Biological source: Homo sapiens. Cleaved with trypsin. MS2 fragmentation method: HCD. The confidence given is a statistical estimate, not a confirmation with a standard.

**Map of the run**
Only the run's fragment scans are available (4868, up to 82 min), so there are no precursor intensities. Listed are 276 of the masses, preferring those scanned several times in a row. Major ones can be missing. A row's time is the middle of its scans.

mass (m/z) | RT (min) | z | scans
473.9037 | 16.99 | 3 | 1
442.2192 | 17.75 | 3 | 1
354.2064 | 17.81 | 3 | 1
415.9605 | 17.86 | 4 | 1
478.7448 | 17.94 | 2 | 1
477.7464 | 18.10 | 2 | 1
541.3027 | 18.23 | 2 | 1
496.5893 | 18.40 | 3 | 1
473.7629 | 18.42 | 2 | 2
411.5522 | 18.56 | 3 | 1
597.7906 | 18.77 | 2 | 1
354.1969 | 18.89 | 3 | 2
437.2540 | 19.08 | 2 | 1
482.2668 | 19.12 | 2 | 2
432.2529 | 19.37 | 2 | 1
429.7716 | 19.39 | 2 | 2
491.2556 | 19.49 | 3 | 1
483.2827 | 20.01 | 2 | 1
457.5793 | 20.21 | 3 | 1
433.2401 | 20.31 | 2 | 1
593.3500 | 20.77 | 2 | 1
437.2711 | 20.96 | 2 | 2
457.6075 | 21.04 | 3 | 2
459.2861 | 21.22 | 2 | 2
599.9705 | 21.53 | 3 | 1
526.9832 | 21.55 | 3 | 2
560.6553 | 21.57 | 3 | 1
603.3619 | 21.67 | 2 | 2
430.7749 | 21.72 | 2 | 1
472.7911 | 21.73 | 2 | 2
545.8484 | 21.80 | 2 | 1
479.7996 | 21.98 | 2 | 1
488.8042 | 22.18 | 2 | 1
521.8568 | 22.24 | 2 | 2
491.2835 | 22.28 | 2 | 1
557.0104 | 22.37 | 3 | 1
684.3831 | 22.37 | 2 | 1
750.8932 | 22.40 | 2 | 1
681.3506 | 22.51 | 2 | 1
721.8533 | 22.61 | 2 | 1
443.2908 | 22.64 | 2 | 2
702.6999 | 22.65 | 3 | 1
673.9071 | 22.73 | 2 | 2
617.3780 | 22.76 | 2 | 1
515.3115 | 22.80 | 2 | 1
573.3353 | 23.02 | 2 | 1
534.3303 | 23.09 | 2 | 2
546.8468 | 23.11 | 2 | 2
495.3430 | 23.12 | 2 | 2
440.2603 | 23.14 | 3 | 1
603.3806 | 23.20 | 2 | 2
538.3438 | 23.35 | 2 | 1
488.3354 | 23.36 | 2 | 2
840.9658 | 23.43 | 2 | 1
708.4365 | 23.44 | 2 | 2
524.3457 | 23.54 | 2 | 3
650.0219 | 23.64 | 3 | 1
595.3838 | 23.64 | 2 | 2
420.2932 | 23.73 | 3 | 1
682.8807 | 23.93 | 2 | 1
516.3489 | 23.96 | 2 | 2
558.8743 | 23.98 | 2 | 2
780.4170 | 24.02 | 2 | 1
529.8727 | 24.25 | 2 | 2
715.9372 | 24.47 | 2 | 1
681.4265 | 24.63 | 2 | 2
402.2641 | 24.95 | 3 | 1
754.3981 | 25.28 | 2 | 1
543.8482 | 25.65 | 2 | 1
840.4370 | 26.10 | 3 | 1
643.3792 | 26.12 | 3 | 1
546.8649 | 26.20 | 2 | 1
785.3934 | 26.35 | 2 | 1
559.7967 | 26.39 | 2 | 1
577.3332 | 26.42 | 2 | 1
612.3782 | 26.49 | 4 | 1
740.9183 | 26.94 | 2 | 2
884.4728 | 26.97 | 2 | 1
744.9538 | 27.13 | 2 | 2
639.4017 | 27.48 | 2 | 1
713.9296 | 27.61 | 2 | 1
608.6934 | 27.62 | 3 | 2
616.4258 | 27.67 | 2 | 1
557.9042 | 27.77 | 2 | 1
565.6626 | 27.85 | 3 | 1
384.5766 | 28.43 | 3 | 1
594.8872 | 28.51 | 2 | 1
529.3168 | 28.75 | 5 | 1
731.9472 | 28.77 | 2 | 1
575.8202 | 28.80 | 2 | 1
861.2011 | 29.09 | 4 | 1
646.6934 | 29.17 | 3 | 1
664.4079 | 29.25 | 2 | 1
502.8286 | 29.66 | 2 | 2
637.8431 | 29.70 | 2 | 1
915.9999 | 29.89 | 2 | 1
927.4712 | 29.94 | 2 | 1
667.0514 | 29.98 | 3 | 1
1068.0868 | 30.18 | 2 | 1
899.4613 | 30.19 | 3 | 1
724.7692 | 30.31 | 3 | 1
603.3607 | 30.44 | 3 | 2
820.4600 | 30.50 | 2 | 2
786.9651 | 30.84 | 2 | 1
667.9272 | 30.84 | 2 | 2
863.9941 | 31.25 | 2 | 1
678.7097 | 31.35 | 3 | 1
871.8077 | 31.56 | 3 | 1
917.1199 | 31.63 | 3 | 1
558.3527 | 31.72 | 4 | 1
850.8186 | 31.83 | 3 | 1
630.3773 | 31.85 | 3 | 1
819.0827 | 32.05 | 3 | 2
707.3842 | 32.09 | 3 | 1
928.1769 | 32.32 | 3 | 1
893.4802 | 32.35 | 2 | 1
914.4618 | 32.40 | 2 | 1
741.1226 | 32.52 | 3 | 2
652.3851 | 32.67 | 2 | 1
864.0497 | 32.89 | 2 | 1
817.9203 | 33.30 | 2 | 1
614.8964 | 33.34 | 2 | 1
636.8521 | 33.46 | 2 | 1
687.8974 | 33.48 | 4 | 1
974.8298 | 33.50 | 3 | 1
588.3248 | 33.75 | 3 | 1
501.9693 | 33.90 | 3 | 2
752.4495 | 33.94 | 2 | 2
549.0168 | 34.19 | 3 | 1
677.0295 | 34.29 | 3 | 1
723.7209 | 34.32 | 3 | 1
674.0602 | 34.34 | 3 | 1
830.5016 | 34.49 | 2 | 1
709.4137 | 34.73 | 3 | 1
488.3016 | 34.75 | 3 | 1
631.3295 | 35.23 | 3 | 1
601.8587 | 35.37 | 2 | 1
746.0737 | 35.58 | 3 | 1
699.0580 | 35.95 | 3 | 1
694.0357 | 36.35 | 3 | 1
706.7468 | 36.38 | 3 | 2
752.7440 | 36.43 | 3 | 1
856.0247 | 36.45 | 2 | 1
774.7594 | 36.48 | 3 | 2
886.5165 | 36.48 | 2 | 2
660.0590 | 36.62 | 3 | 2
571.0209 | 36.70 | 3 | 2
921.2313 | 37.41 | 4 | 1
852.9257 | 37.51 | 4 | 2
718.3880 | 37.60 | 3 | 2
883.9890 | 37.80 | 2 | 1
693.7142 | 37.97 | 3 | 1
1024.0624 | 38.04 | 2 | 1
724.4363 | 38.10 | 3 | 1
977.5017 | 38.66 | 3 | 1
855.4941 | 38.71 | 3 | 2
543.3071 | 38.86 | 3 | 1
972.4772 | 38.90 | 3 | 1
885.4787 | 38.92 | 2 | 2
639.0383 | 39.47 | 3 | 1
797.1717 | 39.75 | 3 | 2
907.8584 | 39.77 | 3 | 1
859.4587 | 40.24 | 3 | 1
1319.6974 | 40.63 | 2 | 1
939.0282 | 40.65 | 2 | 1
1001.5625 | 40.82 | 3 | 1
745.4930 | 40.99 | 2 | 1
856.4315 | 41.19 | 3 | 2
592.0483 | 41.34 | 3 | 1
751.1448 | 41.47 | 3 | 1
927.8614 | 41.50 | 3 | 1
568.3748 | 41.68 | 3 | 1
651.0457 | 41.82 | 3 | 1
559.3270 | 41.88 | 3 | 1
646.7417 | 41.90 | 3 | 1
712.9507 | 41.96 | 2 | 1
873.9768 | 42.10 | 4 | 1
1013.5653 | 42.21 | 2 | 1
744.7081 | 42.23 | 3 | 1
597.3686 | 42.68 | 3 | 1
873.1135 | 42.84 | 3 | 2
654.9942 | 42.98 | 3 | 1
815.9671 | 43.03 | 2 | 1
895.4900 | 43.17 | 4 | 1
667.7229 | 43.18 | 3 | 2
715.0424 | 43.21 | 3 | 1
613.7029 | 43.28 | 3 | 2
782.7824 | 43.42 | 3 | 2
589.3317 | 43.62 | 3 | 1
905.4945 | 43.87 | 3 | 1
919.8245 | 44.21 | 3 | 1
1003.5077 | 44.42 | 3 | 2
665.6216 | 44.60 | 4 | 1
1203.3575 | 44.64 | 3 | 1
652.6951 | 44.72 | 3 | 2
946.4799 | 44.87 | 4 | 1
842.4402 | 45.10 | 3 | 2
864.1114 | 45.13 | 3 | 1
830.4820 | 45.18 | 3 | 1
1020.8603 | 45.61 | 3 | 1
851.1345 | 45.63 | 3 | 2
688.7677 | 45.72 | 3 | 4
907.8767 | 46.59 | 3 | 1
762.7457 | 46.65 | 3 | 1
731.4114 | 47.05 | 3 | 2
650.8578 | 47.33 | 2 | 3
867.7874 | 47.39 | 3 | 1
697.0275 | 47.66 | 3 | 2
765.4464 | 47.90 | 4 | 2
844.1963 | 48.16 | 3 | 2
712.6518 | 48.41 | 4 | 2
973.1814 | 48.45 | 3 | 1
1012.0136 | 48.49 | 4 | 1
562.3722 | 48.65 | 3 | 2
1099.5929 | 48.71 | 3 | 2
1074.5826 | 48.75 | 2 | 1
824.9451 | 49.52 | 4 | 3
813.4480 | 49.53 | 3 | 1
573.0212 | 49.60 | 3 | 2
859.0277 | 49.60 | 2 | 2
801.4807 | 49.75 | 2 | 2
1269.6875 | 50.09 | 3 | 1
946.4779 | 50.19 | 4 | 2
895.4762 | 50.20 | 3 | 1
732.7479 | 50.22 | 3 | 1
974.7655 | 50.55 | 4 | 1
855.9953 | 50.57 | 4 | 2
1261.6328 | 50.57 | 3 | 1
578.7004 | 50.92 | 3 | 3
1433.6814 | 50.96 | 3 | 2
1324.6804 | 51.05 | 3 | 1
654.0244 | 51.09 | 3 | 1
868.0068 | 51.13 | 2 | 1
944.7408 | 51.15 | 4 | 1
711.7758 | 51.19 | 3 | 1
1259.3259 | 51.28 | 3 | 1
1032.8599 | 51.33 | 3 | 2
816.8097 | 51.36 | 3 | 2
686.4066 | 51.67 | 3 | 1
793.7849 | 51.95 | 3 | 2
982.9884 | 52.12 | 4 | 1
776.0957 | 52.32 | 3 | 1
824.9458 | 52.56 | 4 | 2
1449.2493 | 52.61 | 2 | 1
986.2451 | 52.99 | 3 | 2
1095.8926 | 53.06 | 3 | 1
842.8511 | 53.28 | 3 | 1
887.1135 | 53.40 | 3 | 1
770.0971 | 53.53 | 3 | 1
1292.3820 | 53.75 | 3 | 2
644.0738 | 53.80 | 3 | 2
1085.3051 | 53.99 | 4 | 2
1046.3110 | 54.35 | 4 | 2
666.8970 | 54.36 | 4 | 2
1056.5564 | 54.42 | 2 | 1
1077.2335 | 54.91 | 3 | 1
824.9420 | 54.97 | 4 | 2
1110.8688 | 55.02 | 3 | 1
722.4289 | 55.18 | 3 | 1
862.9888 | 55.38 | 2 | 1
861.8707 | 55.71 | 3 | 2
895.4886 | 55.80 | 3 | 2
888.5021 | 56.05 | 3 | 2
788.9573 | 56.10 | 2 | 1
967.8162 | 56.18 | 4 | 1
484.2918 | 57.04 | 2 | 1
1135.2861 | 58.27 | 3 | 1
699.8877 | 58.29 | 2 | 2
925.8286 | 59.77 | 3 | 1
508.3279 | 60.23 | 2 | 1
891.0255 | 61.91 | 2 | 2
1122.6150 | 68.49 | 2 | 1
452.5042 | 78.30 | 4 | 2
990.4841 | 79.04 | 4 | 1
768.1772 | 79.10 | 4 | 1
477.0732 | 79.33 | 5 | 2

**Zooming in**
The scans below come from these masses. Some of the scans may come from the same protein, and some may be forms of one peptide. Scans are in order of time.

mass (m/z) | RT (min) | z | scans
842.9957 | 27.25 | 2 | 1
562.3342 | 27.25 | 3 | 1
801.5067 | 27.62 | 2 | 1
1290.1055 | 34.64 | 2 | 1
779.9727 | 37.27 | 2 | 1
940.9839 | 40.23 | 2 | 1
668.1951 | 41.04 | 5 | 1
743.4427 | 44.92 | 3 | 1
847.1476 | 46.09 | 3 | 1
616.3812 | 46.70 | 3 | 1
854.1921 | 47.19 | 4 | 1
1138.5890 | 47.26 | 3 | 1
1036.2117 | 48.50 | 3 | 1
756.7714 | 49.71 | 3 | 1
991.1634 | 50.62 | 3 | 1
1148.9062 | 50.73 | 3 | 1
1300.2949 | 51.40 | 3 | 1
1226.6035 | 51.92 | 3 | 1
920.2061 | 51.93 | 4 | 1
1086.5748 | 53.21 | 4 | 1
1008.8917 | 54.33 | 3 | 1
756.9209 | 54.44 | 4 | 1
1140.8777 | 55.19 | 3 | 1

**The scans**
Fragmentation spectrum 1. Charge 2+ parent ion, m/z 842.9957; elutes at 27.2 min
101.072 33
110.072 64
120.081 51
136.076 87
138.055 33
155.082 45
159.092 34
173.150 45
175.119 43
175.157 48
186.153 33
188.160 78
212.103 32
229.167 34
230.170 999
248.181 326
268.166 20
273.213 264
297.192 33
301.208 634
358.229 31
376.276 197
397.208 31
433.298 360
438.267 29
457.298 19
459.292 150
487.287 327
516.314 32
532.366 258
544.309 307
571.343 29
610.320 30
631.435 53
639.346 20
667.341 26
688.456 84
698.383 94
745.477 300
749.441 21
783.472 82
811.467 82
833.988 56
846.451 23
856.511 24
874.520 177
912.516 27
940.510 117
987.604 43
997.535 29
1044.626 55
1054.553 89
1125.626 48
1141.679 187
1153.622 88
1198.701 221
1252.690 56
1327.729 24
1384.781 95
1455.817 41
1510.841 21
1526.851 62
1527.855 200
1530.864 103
Best hit: [+229.1629]-AWGPGLEGGVVGK[+229.1629] [99%]
From: Filamin-A (FLNA, P21333)
What each peak is: 155.082 internal-GP | 159.092 Imm-W | 212.103 internal-GPG | 230.170 tag ion | 268.166 internal-PGL | 273.213 a1 | 301.208 b1 | 376.276 y1 | 397.208 internal-PGLE | 433.298 y2 | 459.292 a2 | 487.287 b2 | 516.314 a3 | 532.366 y3 | 544.309 b3 | 571.343 y10 2+ | 631.435 y4 | 688.456 y5 | 698.383 b5 | 745.477 y6 | 783.472 a6 | 811.467 b6 | 833.988 precursor-H2O 2+ | 856.511 y7-H2O | 874.520 y7 | 912.516 a7 | 940.510 b7 | 987.604 y8 | 997.535 b8 | 1044.626 y9 | 1054.553 b9 | 1125.626 a10 | 1141.679 y10 | 1153.622 b10 | 1198.701 y11 | 1252.690 b11 | 1384.781 y12

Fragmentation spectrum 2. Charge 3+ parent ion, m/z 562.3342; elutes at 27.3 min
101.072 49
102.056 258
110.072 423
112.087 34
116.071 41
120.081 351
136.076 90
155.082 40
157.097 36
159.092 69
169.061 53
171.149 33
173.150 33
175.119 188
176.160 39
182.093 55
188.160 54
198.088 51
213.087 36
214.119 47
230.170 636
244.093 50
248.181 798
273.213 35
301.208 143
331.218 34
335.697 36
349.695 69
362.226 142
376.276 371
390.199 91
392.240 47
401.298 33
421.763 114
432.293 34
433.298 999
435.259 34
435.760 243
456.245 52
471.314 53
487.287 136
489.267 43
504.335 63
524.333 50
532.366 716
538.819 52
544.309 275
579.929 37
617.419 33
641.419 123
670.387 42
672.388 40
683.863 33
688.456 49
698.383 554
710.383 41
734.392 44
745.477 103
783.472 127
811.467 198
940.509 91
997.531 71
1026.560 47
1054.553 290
Same neutral mass as scan 1, at another charge and at about the same time. Shared peaks include that scan's b7, b8, b9, y1, y2, y3, y5 and y6.
Best hit: [+229.1629]-AWGPGLEGGVVGK[+229.1629] [99%]
From: Filamin-A (FLNA, P21333)
What each peak is: 102.056 Imm-E | 155.082 internal-GP | 157.097 internal-GV | 159.092 Imm-W | 214.119 internal-GGV | 230.170 tag ion | 244.093 internal-EGG | 273.213 a1 | 301.208 b1 | 376.276 y1 | 433.298 y2 | 487.287 b2 | 532.366 y3 | 544.309 b3 | 670.387 a5 | 688.456 y5 | 698.383 b5 | 745.477 y6 | 783.472 a6 | 811.467 b6 | 940.509 b7 | 997.531 b8 | 1026.560 a9 | 1054.553 b9

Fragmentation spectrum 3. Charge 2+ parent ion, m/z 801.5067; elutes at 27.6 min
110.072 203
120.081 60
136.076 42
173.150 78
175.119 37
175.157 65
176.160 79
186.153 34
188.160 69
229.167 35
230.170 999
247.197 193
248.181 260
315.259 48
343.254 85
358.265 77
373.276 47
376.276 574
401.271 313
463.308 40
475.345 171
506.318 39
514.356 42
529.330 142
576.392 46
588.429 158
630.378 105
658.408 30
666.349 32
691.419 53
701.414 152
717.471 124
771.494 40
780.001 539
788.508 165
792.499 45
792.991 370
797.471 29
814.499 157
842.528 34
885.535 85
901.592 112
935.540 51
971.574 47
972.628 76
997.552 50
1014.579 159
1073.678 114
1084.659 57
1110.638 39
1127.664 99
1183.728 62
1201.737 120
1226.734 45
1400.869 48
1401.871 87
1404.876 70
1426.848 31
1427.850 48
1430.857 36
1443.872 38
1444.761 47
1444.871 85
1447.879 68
Best hit: [+229.1629]-ISRLDAELVK[+229.1629] [90%]; or [+229.1629]-ISRDLAELVK[+229.1629] [10%]
These differ by one swap of neighbours.
From: Charged multivesicular body protein 5 (CHMP5, Q9NZZ3)
What each peak is, taking the likeliest candidate: 230.170 tag ion | 315.259 a1 | 343.254 b1 | 358.265 y1-H2O | 376.276 y1 | 475.345 y2 | 588.429 y3 | 630.378 y9 2+ | 717.471 y4 | 788.508 y5 | 792.499 precursor-H2O 2+ | 792.991 precursor-NH3 2+ | 797.471 b5-NH3 | 814.499 b5 | 885.535 b6 | 997.552 b7-NH3 | 1014.579 b7 | 1110.638 b8-NH3 | 1127.664 b8 | 1226.734 b9

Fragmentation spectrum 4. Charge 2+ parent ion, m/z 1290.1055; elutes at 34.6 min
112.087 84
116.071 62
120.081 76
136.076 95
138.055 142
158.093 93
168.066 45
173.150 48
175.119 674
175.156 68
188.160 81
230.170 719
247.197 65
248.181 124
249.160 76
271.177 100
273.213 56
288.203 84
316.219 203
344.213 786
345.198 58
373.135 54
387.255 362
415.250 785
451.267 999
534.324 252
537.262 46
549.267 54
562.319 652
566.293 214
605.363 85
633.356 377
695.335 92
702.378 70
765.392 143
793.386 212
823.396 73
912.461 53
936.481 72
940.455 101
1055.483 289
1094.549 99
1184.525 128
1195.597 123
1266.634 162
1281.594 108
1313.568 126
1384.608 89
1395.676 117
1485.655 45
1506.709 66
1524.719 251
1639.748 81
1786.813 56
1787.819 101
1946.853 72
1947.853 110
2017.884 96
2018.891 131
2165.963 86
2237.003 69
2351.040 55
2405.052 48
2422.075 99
Best hit: [+229.1629]-NAFAC[+57.0215]FDEEATGTIQEDYLR [99%]
From: Myosin regulatory light chain 12A (MYL12A, P19105) (or a close relative)
What each peak is: 112.087 Imm-R-NH3 | 120.081 Imm-F | 136.076 Imm-Y | 158.093 y1-NH3 | 175.119 y1 | 230.170 tag ion | 271.177 y2-NH3 | 288.203 y2 | 316.219 a1 | 344.213 b1 | 373.135 internal-QED | 387.255 a2 | 415.250 b2 | 451.267 y3 | 534.324 a3 | 549.267 y4-NH3 | 562.319 b3 | 566.293 y4 | 605.363 a4 | 633.356 b4 | 695.335 y5 | 765.392 a5 | 793.386 b5 | 823.396 y6 | 912.461 a6 | 936.481 y7 | 940.455 b6 | 1055.483 b7 | 1094.549 y9 | 1184.525 b8 | 1195.597 y10 | 1266.634 y11 | 1281.594 precursor-NH3 2+ | 1313.568 b9 | 1384.608 b10 | 1395.676 y12 | 1485.655 b11 | 1506.709 y13-H2O | 1524.719 y13 | 1639.748 y14 | 1786.813 y15 | 1787.819 y15 iso1 | 1946.853 y16 | 1947.853 y16 iso1 | 2017.884 y17 | 2018.891 y17 iso1

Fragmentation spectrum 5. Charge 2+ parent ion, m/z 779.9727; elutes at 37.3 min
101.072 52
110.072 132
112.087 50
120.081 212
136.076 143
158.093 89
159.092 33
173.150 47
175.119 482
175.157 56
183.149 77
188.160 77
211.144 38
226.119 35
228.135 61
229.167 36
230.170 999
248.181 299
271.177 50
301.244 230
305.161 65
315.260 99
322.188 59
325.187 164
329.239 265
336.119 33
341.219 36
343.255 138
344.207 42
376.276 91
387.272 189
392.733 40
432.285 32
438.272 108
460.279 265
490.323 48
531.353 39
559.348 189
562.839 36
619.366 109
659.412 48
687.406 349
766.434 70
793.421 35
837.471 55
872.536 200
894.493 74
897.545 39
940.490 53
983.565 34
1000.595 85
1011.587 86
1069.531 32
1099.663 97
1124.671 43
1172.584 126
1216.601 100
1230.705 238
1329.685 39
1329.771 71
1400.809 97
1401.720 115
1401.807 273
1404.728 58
Best hit: [+229.1629]-VMVQPINLIFR [99%]
From: Small nuclear ribonucleoprotein E (SNRPE, P62304)
What each peak is: 101.072 Imm-Q | 112.087 Imm-R-NH3 | 120.081 Imm-F | 158.093 y1-NH3 | 175.119 y1 | 183.149 internal-PI-CO | 211.144 internal-PI | 226.119 internal-QP | 228.135 internal-VQ | 230.170 tag ion | 301.244 a1 | 305.161 y2-NH3 | 322.188 y2 | 325.187 internal-VQP | 329.239 b1 | 341.219 internal-INL | 432.285 a2 | 438.272 internal-VQPI | 460.279 b2 | 531.353 a3 | 559.348 b3 | 659.412 a4 | 687.406 b4 | 872.536 y7 | 897.545 b6 | 983.565 y8-NH3 | 1000.595 y8 | 1011.587 b7 | 1099.663 y9 | 1124.671 b8 | 1230.705 y10

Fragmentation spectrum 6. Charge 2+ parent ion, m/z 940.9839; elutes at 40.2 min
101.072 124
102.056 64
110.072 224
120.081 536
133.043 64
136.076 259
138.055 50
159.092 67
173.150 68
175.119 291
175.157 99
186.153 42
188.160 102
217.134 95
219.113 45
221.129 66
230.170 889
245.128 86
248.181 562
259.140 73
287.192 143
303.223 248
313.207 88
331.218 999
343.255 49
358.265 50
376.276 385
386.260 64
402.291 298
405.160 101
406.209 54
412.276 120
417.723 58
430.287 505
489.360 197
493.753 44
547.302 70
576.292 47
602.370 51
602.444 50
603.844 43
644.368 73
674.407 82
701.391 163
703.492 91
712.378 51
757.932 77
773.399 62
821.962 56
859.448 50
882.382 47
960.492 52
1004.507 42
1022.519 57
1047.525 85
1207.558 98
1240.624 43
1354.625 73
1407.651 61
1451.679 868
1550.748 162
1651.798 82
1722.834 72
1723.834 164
Best hit: [+229.1629]-TVPFC[+57.0215]STFAAFFTR [99%]
From: Transketolase (TKT, P29401)
What each peak is: 120.081 Imm-F | 133.043 Imm-C(cam) | 175.119 y1 | 217.134 internal-PF-CO | 219.113 internal-FA | 230.170 tag ion | 245.128 internal-PF | 259.140 y2-NH3 | 303.223 a1 | 331.218 b1 | 402.291 a2 | 405.160 internal-PFC[+57.0215] | 406.209 y3-NH3 | 412.276 b2-H2O | 430.287 b2 | 674.407 b4 | 712.378 y6 | 859.448 y7 | 960.492 y8 | 1004.507 b7-H2O | 1022.519 b7 | 1047.525 y9 | 1207.558 y10 | 1240.624 b9 | 1354.625 y11 | 1451.679 y12 | 1550.748 y13

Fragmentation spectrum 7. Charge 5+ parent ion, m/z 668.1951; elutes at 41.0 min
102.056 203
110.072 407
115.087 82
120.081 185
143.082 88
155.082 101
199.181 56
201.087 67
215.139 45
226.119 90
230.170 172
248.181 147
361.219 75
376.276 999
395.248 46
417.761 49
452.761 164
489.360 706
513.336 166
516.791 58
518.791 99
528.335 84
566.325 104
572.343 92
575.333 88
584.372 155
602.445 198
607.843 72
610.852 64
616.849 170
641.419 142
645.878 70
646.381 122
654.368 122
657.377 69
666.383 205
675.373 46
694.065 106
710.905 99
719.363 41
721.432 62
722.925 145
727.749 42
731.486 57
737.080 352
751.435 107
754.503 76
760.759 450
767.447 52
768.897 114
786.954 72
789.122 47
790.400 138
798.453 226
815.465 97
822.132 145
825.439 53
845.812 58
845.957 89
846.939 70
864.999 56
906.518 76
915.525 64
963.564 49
Best hit: [+229.1629]-SK[+229.1629]DDQVTVIGAGVTLHEALAAAELLK[+229.1629] [99%]
From: Transketolase (TKT, P29401)
What each peak is: 102.056 Imm-E | 110.072 Imm-H | 115.087 internal-AA-CO | 143.082 internal-AA | 201.087 internal-EA | 215.139 internal-TL | 230.170 tag ion | 376.276 y1 | 395.248 b3 2+ | 452.761 b4 2+ | 489.360 y2 | 516.791 b5 2+ | 566.325 b6 2+ | 602.445 y3 | 607.843 b7-H2O 2+ | 616.849 b7 2+ | 657.377 b8-H2O 2+ | 666.383 b8 2+ | 694.065 b16 3+ | 722.925 b9 2+ | 731.486 y4 | 737.080 b17 3+ | 751.435 b10 2+ | 760.759 b18 3+ | 786.954 b11 2+ | 798.453 b19 3+ | 815.465 b12 2+ | 822.132 b20 3+ | 845.812 b21 3+ | 864.999 b13 2+ | 906.518 b14-H2O 2+ | 915.525 b14 2+

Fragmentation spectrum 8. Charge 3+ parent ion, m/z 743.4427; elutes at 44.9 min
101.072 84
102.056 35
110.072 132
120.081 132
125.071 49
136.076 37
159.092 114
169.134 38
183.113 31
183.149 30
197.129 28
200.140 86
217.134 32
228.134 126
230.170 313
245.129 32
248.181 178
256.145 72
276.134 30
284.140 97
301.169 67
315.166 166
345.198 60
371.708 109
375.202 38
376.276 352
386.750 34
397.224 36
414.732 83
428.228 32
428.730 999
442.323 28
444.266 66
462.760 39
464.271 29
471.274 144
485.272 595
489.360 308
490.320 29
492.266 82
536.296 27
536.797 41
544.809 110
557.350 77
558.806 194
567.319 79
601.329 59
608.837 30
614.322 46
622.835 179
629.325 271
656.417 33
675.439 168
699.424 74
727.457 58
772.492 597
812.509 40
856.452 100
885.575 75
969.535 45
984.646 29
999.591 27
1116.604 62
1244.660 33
Best hit: [+229.1629]-DFHINLFQVLPWLK[+229.1629] [99%]
From: Complement factor B (CFB, P00751)
What each peak is: 101.072 Imm-Q | 110.072 Imm-H | 120.081 Imm-F | 159.092 Imm-W | 200.140 internal-IN-CO | 228.134 internal-IN | 230.170 tag ion | 256.145 internal-PW-CO | 276.134 internal-FQ | 284.140 internal-PW | 315.166 b3 2+ | 345.198 b1 | 371.708 b4 2+ | 375.202 internal-NLF | 376.276 y1 | 386.750 y4 2+ | 397.224 internal-LPW | 428.730 b5 2+ | 464.271 a2 | 485.272 b6 2+ | 489.360 y2 | 492.266 b2 | 558.806 b7 2+ | 601.329 a3 | 614.322 b8-NH3 2+ | 622.835 b8 2+ | 629.325 b3 | 675.439 y3 | 772.492 y4 | 856.452 b5 | 885.575 y5 | 969.535 b6 | 984.646 y6 | 1116.604 b7 | 1244.660 b8

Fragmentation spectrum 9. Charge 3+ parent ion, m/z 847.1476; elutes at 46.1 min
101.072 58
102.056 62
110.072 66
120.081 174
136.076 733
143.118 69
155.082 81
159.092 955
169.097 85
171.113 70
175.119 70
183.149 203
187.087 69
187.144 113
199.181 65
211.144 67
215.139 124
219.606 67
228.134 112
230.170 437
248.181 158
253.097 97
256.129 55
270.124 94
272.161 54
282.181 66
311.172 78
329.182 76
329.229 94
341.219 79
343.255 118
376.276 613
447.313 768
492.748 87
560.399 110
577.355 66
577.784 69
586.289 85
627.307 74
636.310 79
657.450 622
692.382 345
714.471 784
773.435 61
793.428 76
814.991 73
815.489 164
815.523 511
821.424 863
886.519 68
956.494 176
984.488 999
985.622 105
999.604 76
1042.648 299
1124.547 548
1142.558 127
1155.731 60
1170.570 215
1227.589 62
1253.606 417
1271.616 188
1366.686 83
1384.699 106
Best hit: [+229.1629]-ISFDEYWTLIGGITGPIAK[+229.1629] [99%]
From: Protein S100-A16 (S100A16, Q96FQ6)
What each peak is: 102.056 Imm-E | 120.081 Imm-F | 136.076 Imm-Y | 143.118 internal-IG-CO | 155.082 internal-GP | 159.092 Imm-W | 171.113 internal-IG | 183.149 internal-PI-CO | 187.144 internal-TL-CO | 211.144 internal-PI | 215.139 internal-TL | 228.134 internal-IGG | 230.170 tag ion | 256.129 internal-TGP | 272.161 internal-GIT | 282.181 internal-PIA | 329.182 internal-GGIT | 329.229 y4 2+ | 341.219 internal-LIGG | 343.255 b1 | 376.276 y1 | 447.313 y2 | 560.399 y3 | 577.355 b3 | 657.450 y4 | 692.382 b4 | 714.471 y5 | 793.428 a5 | 815.523 y6 | 821.424 b5 | 956.494 a6 | 984.488 b6 | 985.622 y8 | 1042.648 y9 | 1155.731 y10 | 1170.570 b7 | 1253.606 b8-H2O | 1271.616 b8 | 1366.686 b9-H2O | 1384.699 b9

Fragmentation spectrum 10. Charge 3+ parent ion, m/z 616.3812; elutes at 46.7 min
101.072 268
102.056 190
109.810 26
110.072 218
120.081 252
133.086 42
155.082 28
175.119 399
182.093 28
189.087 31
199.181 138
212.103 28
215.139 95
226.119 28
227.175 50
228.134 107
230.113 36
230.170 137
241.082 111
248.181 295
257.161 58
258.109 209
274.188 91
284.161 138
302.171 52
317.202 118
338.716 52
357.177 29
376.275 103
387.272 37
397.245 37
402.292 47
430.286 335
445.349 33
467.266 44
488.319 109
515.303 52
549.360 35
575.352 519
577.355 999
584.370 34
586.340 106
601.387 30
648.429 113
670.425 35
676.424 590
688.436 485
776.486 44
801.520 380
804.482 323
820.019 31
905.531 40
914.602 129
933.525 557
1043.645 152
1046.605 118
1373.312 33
Best hit: [+229.1629]-SLFVQELLLSTLVR [99%]
From: E3 ubiquitin-protein ligase KCMF1 (KCMF1, Q9P0J7)
What each peak is: 101.072 Imm-Q | 102.056 Imm-E | 120.081 Imm-F | 175.119 y1 | 189.087 internal-ST | 199.181 internal-LL-CO | 215.139 internal-TL | 227.175 internal-LL | 228.134 internal-VQ | 230.113 internal-QE-CO | 230.170 tag ion | 257.161 y2-NH3 | 258.109 internal-QE | 274.188 y2 | 284.161 internal-LST-H2O | 302.171 internal-LST | 317.202 b1 | 357.177 internal-VQE | 387.272 y3 | 402.292 a2 | 430.286 b2 | 488.319 y4 | 549.360 a3 | 575.352 y5 | 577.355 b3 | 648.429 a4 | 670.425 y6-H2O | 676.424 b4 | 688.436 y6 | 776.486 a5 | 801.520 y7 | 804.482 b5 | 905.531 a6 | 914.602 y8 | 933.525 b6 | 1043.645 y9 | 1046.605 b7

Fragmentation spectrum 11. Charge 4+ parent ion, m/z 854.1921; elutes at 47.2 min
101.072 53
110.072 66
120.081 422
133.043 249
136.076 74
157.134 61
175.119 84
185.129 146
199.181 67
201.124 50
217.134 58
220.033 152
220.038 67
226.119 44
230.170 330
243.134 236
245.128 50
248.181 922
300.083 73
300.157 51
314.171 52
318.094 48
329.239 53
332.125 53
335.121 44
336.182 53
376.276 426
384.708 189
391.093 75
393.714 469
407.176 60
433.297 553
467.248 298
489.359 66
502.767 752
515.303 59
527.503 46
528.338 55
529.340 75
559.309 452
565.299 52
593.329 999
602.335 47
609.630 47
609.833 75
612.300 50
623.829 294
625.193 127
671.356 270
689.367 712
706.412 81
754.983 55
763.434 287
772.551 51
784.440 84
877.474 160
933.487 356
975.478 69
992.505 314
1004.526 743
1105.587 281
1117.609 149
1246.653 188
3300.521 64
Best hit: [+229.1629]-VADSSPFALELLISDDC[+57.0215]FVLDNGLC[+57.0215]GK[+229.1629] [99%]
From: Macrophage-capping protein (CAPG, P40121)
What each peak is: 120.081 Imm-F | 133.043 Imm-C(cam) | 157.134 internal-AL-CO | 185.129 internal-AL | 201.124 internal-IS | 217.134 internal-PF-CO | 230.170 tag ion | 243.134 internal-LE | 245.128 internal-PF | 300.083 internal-SDD-H2O | 314.171 internal-ALE | 318.094 internal-SDD | 329.239 b1 | 376.276 y1 | 391.093 internal-DDC[+57.0215] | 407.176 internal-C[+57.0215]FV | 433.297 y2 | 515.303 b3 | 593.329 y3 | 602.335 b4 | 671.356 b5-H2O | 689.367 b5 | 706.412 y4 | 763.434 y5 | 877.474 y6 | 933.487 b7 | 975.478 y7-NH3 | 992.505 y7 | 1004.526 b8 | 1105.587 y8 | 1117.609 b9 | 1246.653 b10

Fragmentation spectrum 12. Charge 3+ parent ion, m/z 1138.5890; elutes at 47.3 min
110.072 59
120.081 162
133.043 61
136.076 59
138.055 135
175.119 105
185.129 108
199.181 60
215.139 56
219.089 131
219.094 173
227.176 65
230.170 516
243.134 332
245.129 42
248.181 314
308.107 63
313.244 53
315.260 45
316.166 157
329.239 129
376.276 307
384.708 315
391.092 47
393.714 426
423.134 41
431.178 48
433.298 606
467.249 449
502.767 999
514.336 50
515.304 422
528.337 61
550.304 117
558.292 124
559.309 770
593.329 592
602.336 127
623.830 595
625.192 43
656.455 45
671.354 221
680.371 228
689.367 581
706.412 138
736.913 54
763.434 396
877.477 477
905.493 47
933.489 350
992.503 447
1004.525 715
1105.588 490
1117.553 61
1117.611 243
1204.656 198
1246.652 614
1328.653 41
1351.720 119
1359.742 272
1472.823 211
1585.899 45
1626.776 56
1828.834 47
Same neutral mass as scan 11, at another charge and at about the same time. Shared peaks include scan 11's y1, y2, y3, y4, y5, y6, y7 and y8.
Best hit: [+229.1629]-VADSSPFALELLISDDC[+57.0215]FVLDNGLC[+57.0215]GK[+229.1629] [99%]
From: Macrophage-capping protein (CAPG, P40121)
What each peak is: 120.081 Imm-F | 133.043 Imm-C(cam) | 185.129 internal-AL | 199.181 internal-LL-CO | 215.139 internal-LE-CO | 227.176 internal-LL | 230.170 tag ion | 243.134 internal-LE | 245.129 internal-PF | 308.107 internal-C[+57.0215]F | 316.166 internal-PFA | 329.239 b1 | 376.276 y1 | 391.092 internal-DDC[+57.0215] | 423.134 internal-DC[+57.0215]F | 431.178 internal-ISDD | 433.298 y2 | 515.304 b3 | 558.292 internal-PFALE | 593.329 y3 | 602.336 b4 | 671.354 b5-H2O | 689.367 b5 | 706.412 y4 | 763.434 y5 | 877.477 y6 | 905.493 a7 | 933.489 b7 | 992.503 y7 | 1004.525 b8 | 1105.588 y8 | 1117.611 b9 | 1204.656 y9 | 1246.652 b10 | 1351.720 y10 | 1359.742 b11 | 1472.823 b12 | 1585.899 b13 | 1626.776 y12 | 1828.834 y14

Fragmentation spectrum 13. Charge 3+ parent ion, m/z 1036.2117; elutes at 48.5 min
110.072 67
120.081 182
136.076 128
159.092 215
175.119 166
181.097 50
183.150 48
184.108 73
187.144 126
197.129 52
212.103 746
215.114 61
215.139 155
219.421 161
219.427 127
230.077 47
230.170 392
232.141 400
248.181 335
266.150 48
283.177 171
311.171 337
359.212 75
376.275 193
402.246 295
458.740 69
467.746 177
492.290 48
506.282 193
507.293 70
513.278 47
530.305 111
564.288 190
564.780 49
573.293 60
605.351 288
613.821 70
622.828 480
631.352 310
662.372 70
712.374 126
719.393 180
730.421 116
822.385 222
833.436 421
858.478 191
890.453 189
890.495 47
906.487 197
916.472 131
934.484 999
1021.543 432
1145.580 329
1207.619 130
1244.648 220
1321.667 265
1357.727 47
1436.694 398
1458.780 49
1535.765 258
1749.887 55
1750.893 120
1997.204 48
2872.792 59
Best hit: [+229.1629]-EFVGGNTPNVLTLVDNWYQVTQGIGR [99%]
From: Apolipoprotein L2 (APOL2, Q9BQE5)
What each peak is: 120.081 Imm-F | 136.076 Imm-Y | 159.092 Imm-W | 175.119 y1 | 184.108 internal-PN-CO | 187.144 internal-LT-CO | 197.129 internal-LT-H2O | 212.103 internal-PN | 215.114 y2-NH3 | 215.139 internal-LT | 230.077 internal-DN | 230.170 tag ion | 232.141 y2 | 311.171 internal-PNV | 359.212 b1 | 402.246 y4 | 506.282 b2 | 513.278 y5-NH3 | 530.305 y5 | 605.351 b3 | 631.352 y6 | 662.372 b4 | 719.393 b5 | 730.421 y7 | 833.436 b6 | 858.478 y8 | 906.487 a7 | 916.472 b7-H2O | 934.484 b7 | 1021.543 y9 | 1145.580 b9 | 1207.619 y10 | 1244.648 b10 | 1321.667 y11 | 1357.727 b11 | 1436.694 y12 | 1458.780 b12 | 1535.765 y13 | 1749.887 y15

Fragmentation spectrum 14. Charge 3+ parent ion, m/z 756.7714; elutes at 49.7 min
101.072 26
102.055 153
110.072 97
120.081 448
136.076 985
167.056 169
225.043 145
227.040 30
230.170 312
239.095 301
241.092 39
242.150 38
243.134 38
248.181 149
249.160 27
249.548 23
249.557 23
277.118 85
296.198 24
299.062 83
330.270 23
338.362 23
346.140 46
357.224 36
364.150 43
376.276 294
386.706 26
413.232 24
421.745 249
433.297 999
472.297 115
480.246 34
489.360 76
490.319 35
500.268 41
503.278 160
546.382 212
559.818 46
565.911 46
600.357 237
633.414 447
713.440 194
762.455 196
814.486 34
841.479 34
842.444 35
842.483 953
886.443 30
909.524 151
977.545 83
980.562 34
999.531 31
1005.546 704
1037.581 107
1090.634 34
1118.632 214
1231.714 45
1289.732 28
Best hit: [+229.1629]-ELQLEYLLGAFESLGK[+229.1629] [99%]
From: Proteasome adapter and scaffold protein ECM29 (ECPAS, Q5VYK3)
What each peak is: 101.072 Imm-Q | 102.055 Imm-E | 120.081 Imm-F | 136.076 Imm-Y | 230.170 tag ion | 242.150 internal-LQ | 243.134 internal-LE | 277.118 internal-FE | 346.140 internal-FES-H2O | 364.150 internal-FES | 376.276 y1 | 433.297 y2 | 472.297 b2 | 546.382 y3 | 600.357 b3 | 633.414 y4 | 713.440 b4 | 762.455 y5 | 814.486 a5 | 842.483 b5 | 909.524 y6 | 977.545 a6 | 980.562 y7 | 1005.546 b6 | 1037.581 y8 | 1090.634 a7 | 1118.632 b7 | 1231.714 b8

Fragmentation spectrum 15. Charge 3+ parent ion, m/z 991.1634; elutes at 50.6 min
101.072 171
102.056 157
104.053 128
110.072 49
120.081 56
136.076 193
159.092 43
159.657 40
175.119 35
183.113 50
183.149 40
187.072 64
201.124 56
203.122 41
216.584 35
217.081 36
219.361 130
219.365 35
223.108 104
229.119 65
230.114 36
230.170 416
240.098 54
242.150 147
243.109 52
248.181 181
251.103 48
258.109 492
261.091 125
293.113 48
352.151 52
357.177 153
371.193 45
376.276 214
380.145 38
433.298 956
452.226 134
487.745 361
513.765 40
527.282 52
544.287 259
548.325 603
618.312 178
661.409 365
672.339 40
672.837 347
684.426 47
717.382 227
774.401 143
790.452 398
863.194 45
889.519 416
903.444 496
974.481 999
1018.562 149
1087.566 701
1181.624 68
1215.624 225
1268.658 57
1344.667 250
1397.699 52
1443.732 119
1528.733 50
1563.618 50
Best hit: [+229.1629]-LC[+57.0215]DVGEAIQEVMESYEVEIDGK[+229.1629] [99%]
From: Methionine aminopeptidase 2 (METAP2, P50579)
What each peak is: 101.072 Imm-Q | 102.056 Imm-E | 104.053 Imm-M | 136.076 Imm-Y | 187.072 internal-GE | 201.124 internal-EV-CO | 217.081 internal-ES | 223.108 internal-SY-CO | 229.119 internal-EV | 230.114 internal-QE-CO | 230.170 tag ion | 240.098 internal-QE-H2O | 242.150 internal-IQ | 251.103 internal-SY | 258.109 internal-QE | 261.091 internal-ME | 293.113 internal-YE | 357.177 internal-QEV | 371.193 internal-IQE | 376.276 y1 | 380.145 internal-ESY | 433.298 y2 | 548.325 y3 | 618.312 b3 | 661.409 y4 | 717.382 b4 | 774.401 b5 | 790.452 y5 | 889.519 y6 | 903.444 b6 | 974.481 b7 | 1018.562 y7 | 1087.566 b8 | 1181.624 y8 | 1215.624 b9 | 1268.658 y9 | 1344.667 b10 | 1397.699 y10 | 1443.732 b11 | 1528.733 y11

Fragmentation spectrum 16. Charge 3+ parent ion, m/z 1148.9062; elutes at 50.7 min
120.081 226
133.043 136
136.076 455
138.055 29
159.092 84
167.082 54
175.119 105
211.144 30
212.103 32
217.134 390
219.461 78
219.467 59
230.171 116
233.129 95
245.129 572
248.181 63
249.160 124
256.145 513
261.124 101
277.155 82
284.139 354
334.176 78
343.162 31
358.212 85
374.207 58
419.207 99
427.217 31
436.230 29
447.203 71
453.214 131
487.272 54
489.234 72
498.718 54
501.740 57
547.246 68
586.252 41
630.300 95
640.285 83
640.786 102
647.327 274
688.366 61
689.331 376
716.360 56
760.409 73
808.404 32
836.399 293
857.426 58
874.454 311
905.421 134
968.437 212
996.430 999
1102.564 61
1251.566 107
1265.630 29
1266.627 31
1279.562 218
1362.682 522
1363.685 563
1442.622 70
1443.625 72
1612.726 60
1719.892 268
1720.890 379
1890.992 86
Best hit: [+229.1629]-EQSDFC[+57.0215]PWYIGLPFIPYLDNLPNFNR [99%]
From: Eukaryotic peptide chain release factor GTP-binding subunit ERF3A (GSPT1, P15170)
What each peak is: 120.081 Imm-F | 133.043 Imm-C(cam) | 136.076 Imm-Y | 159.092 Imm-W | 175.119 y1 | 211.144 internal-LP | 212.103 internal-PN | 217.134 internal-PF-CO | 230.171 tag ion | 233.129 internal-PY-CO | 245.129 internal-PF | 249.160 internal-YI-CO | 256.145 internal-PW-CO | 261.124 internal-PY | 277.155 internal-YI | 284.139 internal-PW | 334.176 internal-YIG | 343.162 internal-LDN | 358.212 internal-LPF | 374.207 internal-IPY | 419.207 y3-NH3 | 436.230 y3 | 447.203 internal-PWY | 487.272 b2 | 489.234 internal-PYLD | 630.300 y5-NH3 | 647.327 y5 | 689.331 b4 | 716.360 internal-PYLDNL | 760.409 y6 | 808.404 a5 | 836.399 b5 | 857.426 y7-NH3 | 874.454 y7 | 968.437 a6 | 996.430 b6 | 1102.564 y9 | 1251.566 a8 | 1265.630 y10 | 1266.627 y10 iso1 | 1279.562 b8 | 1362.682 y11 | 1363.685 y11 iso1 | 1442.622 b9 | 1443.625 b9 iso1 | 1612.726 b11 | 1719.892 y14 | 1720.890 y14 iso1

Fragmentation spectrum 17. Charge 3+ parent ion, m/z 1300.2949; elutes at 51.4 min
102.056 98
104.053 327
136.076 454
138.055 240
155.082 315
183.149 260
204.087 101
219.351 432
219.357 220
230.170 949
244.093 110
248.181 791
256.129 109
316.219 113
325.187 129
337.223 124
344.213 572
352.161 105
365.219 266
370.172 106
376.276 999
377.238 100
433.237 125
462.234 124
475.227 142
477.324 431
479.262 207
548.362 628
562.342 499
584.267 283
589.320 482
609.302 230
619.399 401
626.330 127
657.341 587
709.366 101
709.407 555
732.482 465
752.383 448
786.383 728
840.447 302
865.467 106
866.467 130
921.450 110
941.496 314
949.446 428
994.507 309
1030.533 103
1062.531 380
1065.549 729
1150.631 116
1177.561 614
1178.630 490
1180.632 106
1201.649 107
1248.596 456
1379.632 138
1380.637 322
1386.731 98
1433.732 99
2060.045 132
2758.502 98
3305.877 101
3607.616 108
Best hit: [+229.1629]-NPTDEYLDAMM[+15.9949]NEAPGPINFTMFLTMFGEK[+229.1629] [70%]; or [+229.1629]-NPTDEYLDAMMNEAPGPINFTM[+15.9949]FLTMFGEK[+229.1629] [20%]
Localization is not certain.
From: Myosin regulatory light chain 12A (MYL12A, P19105)
What each peak is, taking the likeliest candidate: 102.056 Imm-E | 104.053 Imm-M | 136.076 Imm-Y | 155.082 internal-PG | 230.170 tag ion | 244.093 internal-NE | 316.219 a1 | 325.187 internal-PIN | 344.213 b1 | 365.219 internal-PGPI | 376.276 y1 | 479.262 internal-PGPIN | 562.342 y3 | 626.330 internal-PGPINF | 657.341 b4 | 709.407 y4 | 786.383 b5 | 840.447 y5 | 921.450 a6 | 941.496 y6 | 949.446 b6 | 1062.531 b7 | 1065.549 y17 2+ | 1177.561 b8 | 1201.649 y8 | 1248.596 b9 | 1379.632 b10 | 1433.732 y10

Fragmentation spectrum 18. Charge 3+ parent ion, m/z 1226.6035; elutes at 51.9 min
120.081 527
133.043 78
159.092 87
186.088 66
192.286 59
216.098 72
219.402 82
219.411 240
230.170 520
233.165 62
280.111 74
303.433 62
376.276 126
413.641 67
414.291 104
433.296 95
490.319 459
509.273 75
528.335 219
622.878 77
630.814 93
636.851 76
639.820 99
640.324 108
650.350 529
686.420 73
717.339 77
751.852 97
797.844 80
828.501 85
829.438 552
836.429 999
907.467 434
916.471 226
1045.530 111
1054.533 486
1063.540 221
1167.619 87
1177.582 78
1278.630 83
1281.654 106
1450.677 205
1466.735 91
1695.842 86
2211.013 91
Best hit: [+229.1629]-ALNWDSFNTGDC[+57.0215]FILDLGQNIFAWC[+57.0215]GGK[+229.1629] [99%]
From: Macrophage-capping protein (CAPG, P40121)
What each peak is: 120.081 Imm-F | 133.043 Imm-C(cam) | 159.092 Imm-W | 186.088 internal-GQ | 216.098 internal-NT | 230.170 tag ion | 376.276 y1 | 414.291 b2 | 433.296 y2 | 490.319 y3 | 528.335 b3 | 650.350 y4 | 829.438 b5 | 836.429 y5 | 907.467 y6 | 916.471 b6 | 1045.530 b7-H2O | 1054.533 y7 | 1063.540 b7 | 1167.619 y8 | 1177.582 b8 | 1278.630 b9 | 1281.654 y9 | 1450.677 b11 | 1466.735 y11

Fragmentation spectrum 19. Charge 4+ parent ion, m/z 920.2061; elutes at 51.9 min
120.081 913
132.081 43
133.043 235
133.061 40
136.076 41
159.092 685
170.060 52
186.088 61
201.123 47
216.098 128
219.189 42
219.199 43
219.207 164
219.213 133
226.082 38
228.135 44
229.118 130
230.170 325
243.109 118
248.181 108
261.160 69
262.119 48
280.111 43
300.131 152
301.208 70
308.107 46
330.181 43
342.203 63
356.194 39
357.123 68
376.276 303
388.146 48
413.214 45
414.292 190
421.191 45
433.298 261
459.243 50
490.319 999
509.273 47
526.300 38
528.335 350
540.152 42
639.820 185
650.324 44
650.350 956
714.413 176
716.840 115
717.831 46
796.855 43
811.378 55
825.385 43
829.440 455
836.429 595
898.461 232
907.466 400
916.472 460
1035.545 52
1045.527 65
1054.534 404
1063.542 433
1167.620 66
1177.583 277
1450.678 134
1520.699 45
The same neutral mass as scan 18, in a different charge state and at about the same time. The peaks in common include scan 18's y1, y2, y3, y4, y5, y6, y7 and y8.
Best hit: [+229.1629]-ALNWDSFNTGDC[+57.0215]FILDLGQNIFAWC[+57.0215]GGK[+229.1629] [99%]
From: Macrophage-capping protein (CAPG, P40121)
What each peak is: 120.081 Imm-F | 133.043 Imm-C(cam) | 159.092 Imm-W | 186.088 internal-GQ | 201.123 internal-LD-CO | 216.098 internal-NT | 228.135 internal-LN | 229.118 internal-LD | 230.170 tag ion | 243.109 internal-QN | 261.160 internal-FI | 262.119 internal-FN | 280.111 internal-C[+57.0215]F-CO | 300.131 internal-GQN | 301.208 b1 | 308.107 internal-C[+57.0215]F | 342.203 internal-ILD | 356.194 internal-QNI | 376.276 y1 | 388.146 internal-NTGD | 413.214 internal-LGQN | 414.292 b2 | 421.191 internal-C[+57.0215]FI | 433.298 y2 | 490.319 y3 | 528.335 b3 | 650.350 y4 | 714.413 b4 | 829.440 b5 | 836.429 y5 | 898.461 b6-H2O | 907.466 y6 | 916.472 b6 | 1035.545 a7 | 1045.527 b7-H2O | 1054.534 y7 | 1063.542 b7 | 1167.620 y8 | 1177.583 b8 | 1450.678 b11

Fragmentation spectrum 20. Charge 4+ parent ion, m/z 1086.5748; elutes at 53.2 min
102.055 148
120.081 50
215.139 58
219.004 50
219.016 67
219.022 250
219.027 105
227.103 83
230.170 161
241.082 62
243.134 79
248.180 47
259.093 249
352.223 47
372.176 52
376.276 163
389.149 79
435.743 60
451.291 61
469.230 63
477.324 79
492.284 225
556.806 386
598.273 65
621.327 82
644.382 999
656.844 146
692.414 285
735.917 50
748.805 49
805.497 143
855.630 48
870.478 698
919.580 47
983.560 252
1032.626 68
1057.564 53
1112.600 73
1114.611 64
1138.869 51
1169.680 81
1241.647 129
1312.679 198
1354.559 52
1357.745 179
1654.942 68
Best hit: [+229.1629]-VSLDPELEEALTSASDTELC[+57.0215]DLAAILGMHNLITNTK[+229.1629] [90%]
From: Tropomodulin-3 (TMOD3, Q9NYL9)
What each peak is: 102.055 Imm-E | 215.139 internal-LT | 227.103 internal-PE | 230.170 tag ion | 241.082 internal-EE-H2O | 243.134 internal-EL | 259.093 internal-EE | 372.176 internal-ELE | 376.276 y1 | 389.149 internal-LC[+57.0215]D | 469.230 internal-PELE | 477.324 y2 | 598.273 internal-PELEE | 644.382 b4 | 692.414 y4 | 735.917 y11 2+ | 805.497 y5 | 870.478 b6 | 983.560 b7 | 1032.626 y7 | 1057.564 y17 2+ | 1112.600 b8 | 1169.680 y8 | 1241.647 b9 | 1312.679 b10 | 1357.745 y10 | 1654.942 y13

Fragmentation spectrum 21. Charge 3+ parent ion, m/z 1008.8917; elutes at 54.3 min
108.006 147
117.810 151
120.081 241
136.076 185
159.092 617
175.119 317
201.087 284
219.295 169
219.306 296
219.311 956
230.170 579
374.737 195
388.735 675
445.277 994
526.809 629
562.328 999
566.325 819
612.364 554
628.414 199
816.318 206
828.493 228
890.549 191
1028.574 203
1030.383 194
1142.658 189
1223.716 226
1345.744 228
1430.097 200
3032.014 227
Best hit: [+229.1629]-GHAAPILYAVWAEAGFLAEAELLNLR [90%]
From: Transketolase (TKT, P29401)
What each peak is: 120.081 Imm-F | 136.076 Imm-Y | 159.092 Imm-W | 175.119 y1 | 201.087 internal-AE | 230.170 tag ion | 388.735 b6 2+ | 445.277 b7 2+ | 526.809 b8 2+ | 562.328 b9 2+ | 566.325 b4 | 628.414 y5 | 828.493 y7 | 1028.574 y9 | 1345.744 y12

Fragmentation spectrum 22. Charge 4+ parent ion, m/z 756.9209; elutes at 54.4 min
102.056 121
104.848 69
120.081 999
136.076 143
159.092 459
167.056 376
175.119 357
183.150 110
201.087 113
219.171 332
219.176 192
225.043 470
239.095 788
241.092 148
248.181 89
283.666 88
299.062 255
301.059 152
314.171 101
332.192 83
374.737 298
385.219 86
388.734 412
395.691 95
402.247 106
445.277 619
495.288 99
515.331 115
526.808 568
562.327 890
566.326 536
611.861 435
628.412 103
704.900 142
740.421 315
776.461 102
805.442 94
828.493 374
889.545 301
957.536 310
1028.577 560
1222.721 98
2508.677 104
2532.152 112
Same neutral mass as scan 21, at another charge and at about the same time. Shared peaks include scan 21's b6 2+, b7 2+, b8 2+, b9 2+, y1, y5, y7 and y9.
Best hit: [+229.1629]-GHAAPILYAVWAEAGFLAEAELLNLR [99%]
From: Transketolase (TKT, P29401)
What each peak is: 102.056 Imm-E | 120.081 Imm-F | 136.076 Imm-Y | 159.092 Imm-W | 175.119 y1 | 201.087 internal-AE | 283.666 b4 2+ | 314.171 internal-LAE | 332.192 b5 2+ | 385.219 y3-NH3 | 388.734 b6 2+ | 402.247 y3 | 445.277 b7 2+ | 495.288 b3 | 515.331 y4 | 526.808 b8 2+ | 562.327 b9 2+ | 566.326 b4 | 611.861 b10 2+ | 628.412 y5 | 704.900 b11 2+ | 740.421 b12 2+ | 776.461 b6 | 828.493 y7 | 889.545 b7 | 957.536 y8 | 1028.577 y9 | 1222.721 b10

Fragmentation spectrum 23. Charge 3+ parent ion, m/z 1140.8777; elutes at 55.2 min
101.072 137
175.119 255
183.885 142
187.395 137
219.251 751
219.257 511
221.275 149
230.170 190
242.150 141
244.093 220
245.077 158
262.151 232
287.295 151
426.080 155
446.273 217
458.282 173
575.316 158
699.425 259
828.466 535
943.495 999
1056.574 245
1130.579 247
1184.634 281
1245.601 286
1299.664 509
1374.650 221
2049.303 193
Best hit: [+229.1629]-IDQIEDLQDQLEDMMEDANEIQEALSR [99%]
From: Charged multivesicular body protein 5 (CHMP5, Q9NZZ3)
What each peak is: 101.072 Imm-Q | 175.119 y1 | 230.170 tag ion | 242.150 internal-QI | 244.093 internal-DQ | 245.077 internal-ED | 262.151 y2 | 446.273 y4 | 458.282 b2 | 575.316 y5 | 699.425 b4 | 828.466 b5 | 943.495 b6 | 1056.574 b7 | 1130.579 y10 | 1184.634 b8 | 1245.601 y11 | 1299.664 b9 | 1374.650 y12

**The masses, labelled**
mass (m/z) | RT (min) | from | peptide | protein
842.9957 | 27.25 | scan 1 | [+229.1629]-AWGPGLEGGVVGK[+229.1629] | FLNA
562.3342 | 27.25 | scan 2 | [+229.1629]-AWGPGLEGGVVGK[+229.1629] | FLNA
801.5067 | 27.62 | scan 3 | [+229.1629]-ISRLDAELVK[+229.1629] | CHMP5
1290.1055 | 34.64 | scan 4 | [+229.1629]-NAFAC[+57.0215]FDEEATGTIQEDYLR | MYL12A (or a close relative)
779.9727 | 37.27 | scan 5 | [+229.1629]-VMVQPINLIFR | SNRPE
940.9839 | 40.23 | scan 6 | [+229.1629]-TVPFC[+57.0215]STFAAFFTR | TKT
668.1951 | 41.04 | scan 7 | [+229.1629]-SK[+229.1629]DDQVTVIGAGVTLHEALAAAELLK[+229.1629] | TKT
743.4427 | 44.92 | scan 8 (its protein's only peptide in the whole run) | [+229.1629]-DFHINLFQVLPWLK[+229.1629] | CFB (rests on one peptide)
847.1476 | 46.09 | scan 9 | [+229.1629]-ISFDEYWTLIGGITGPIAK[+229.1629] | S100A16
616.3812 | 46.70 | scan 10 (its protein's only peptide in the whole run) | [+229.1629]-SLFVQELLLSTLVR | KCMF1 (rests on one peptide)
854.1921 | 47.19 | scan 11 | [+229.1629]-VADSSPFALELLISDDC[+57.0215]FVLDNGLC[+57.0215]GK[+229.1629] | CAPG
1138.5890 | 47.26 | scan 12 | [+229.1629]-VADSSPFALELLISDDC[+57.0215]FVLDNGLC[+57.0215]GK[+229.1629] | CAPG
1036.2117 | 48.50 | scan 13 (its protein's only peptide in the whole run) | [+229.1629]-EFVGGNTPNVLTLVDNWYQVTQGIGR | APOL2 (rests on one peptide)
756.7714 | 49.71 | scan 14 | [+229.1629]-ELQLEYLLGAFESLGK[+229.1629] | ECPAS
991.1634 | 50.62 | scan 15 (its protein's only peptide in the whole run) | [+229.1629]-LC[+57.0215]DVGEAIQEVMESYEVEIDGK[+229.1629] | METAP2 (rests on one peptide)
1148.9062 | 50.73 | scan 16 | [+229.1629]-EQSDFC[+57.0215]PWYIGLPFIPYLDNLPNFNR | GSPT1
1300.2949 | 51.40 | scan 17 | [+229.1629]-NPTDEYLDAMM[+15.9949]NEAPGPINFTMFLTMFGEK[+229.1629] (site uncertain) | MYL12A
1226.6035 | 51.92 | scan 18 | [+229.1629]-ALNWDSFNTGDC[+57.0215]FILDLGQNIFAWC[+57.0215]GGK[+229.1629] | CAPG
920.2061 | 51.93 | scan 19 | [+229.1629]-ALNWDSFNTGDC[+57.0215]FILDLGQNIFAWC[+57.0215]GGK[+229.1629] | CAPG
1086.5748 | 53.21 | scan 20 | [+229.1629]-VSLDPELEEALTSASDTELC[+57.0215]DLAAILGMHNLITNTK[+229.1629] | TMOD3
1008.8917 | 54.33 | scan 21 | [+229.1629]-GHAAPILYAVWAEAGFLAEAELLNLR | TKT
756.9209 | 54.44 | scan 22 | [+229.1629]-GHAAPILYAVWAEAGFLAEAELLNLR | TKT
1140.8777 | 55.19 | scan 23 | [+229.1629]-IDQIEDLQDQLEDMMEDANEIQEALSR | CHMP5

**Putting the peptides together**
- Scans 3 and 23: 2 peptides of Charged multivesicular body protein 5 (CHMP5, Q9NZZ3). These scans cover residues 35-44 and 125-151 of its 219 residues.
- Scans 4 and 17: 2 peptides of Myosin regulatory light chain 12A (MYL12A, P19105). These scans cover residues 63-92 and 104-123 of its 171 residues. 1 of the peptides could also come from a close relative.
- Scans 6, 7, 21 and 22: 3 peptides of Transketolase (TKT, P29401). These scans cover residues 76-101, 382-395 and 498-523 of its 623 residues.
- Scans 11, 12, 18 and 19: 2 peptides of Macrophage-capping protein (CAPG, P40121). These scans cover residues 154-181 and 266-292 of its 348 residues.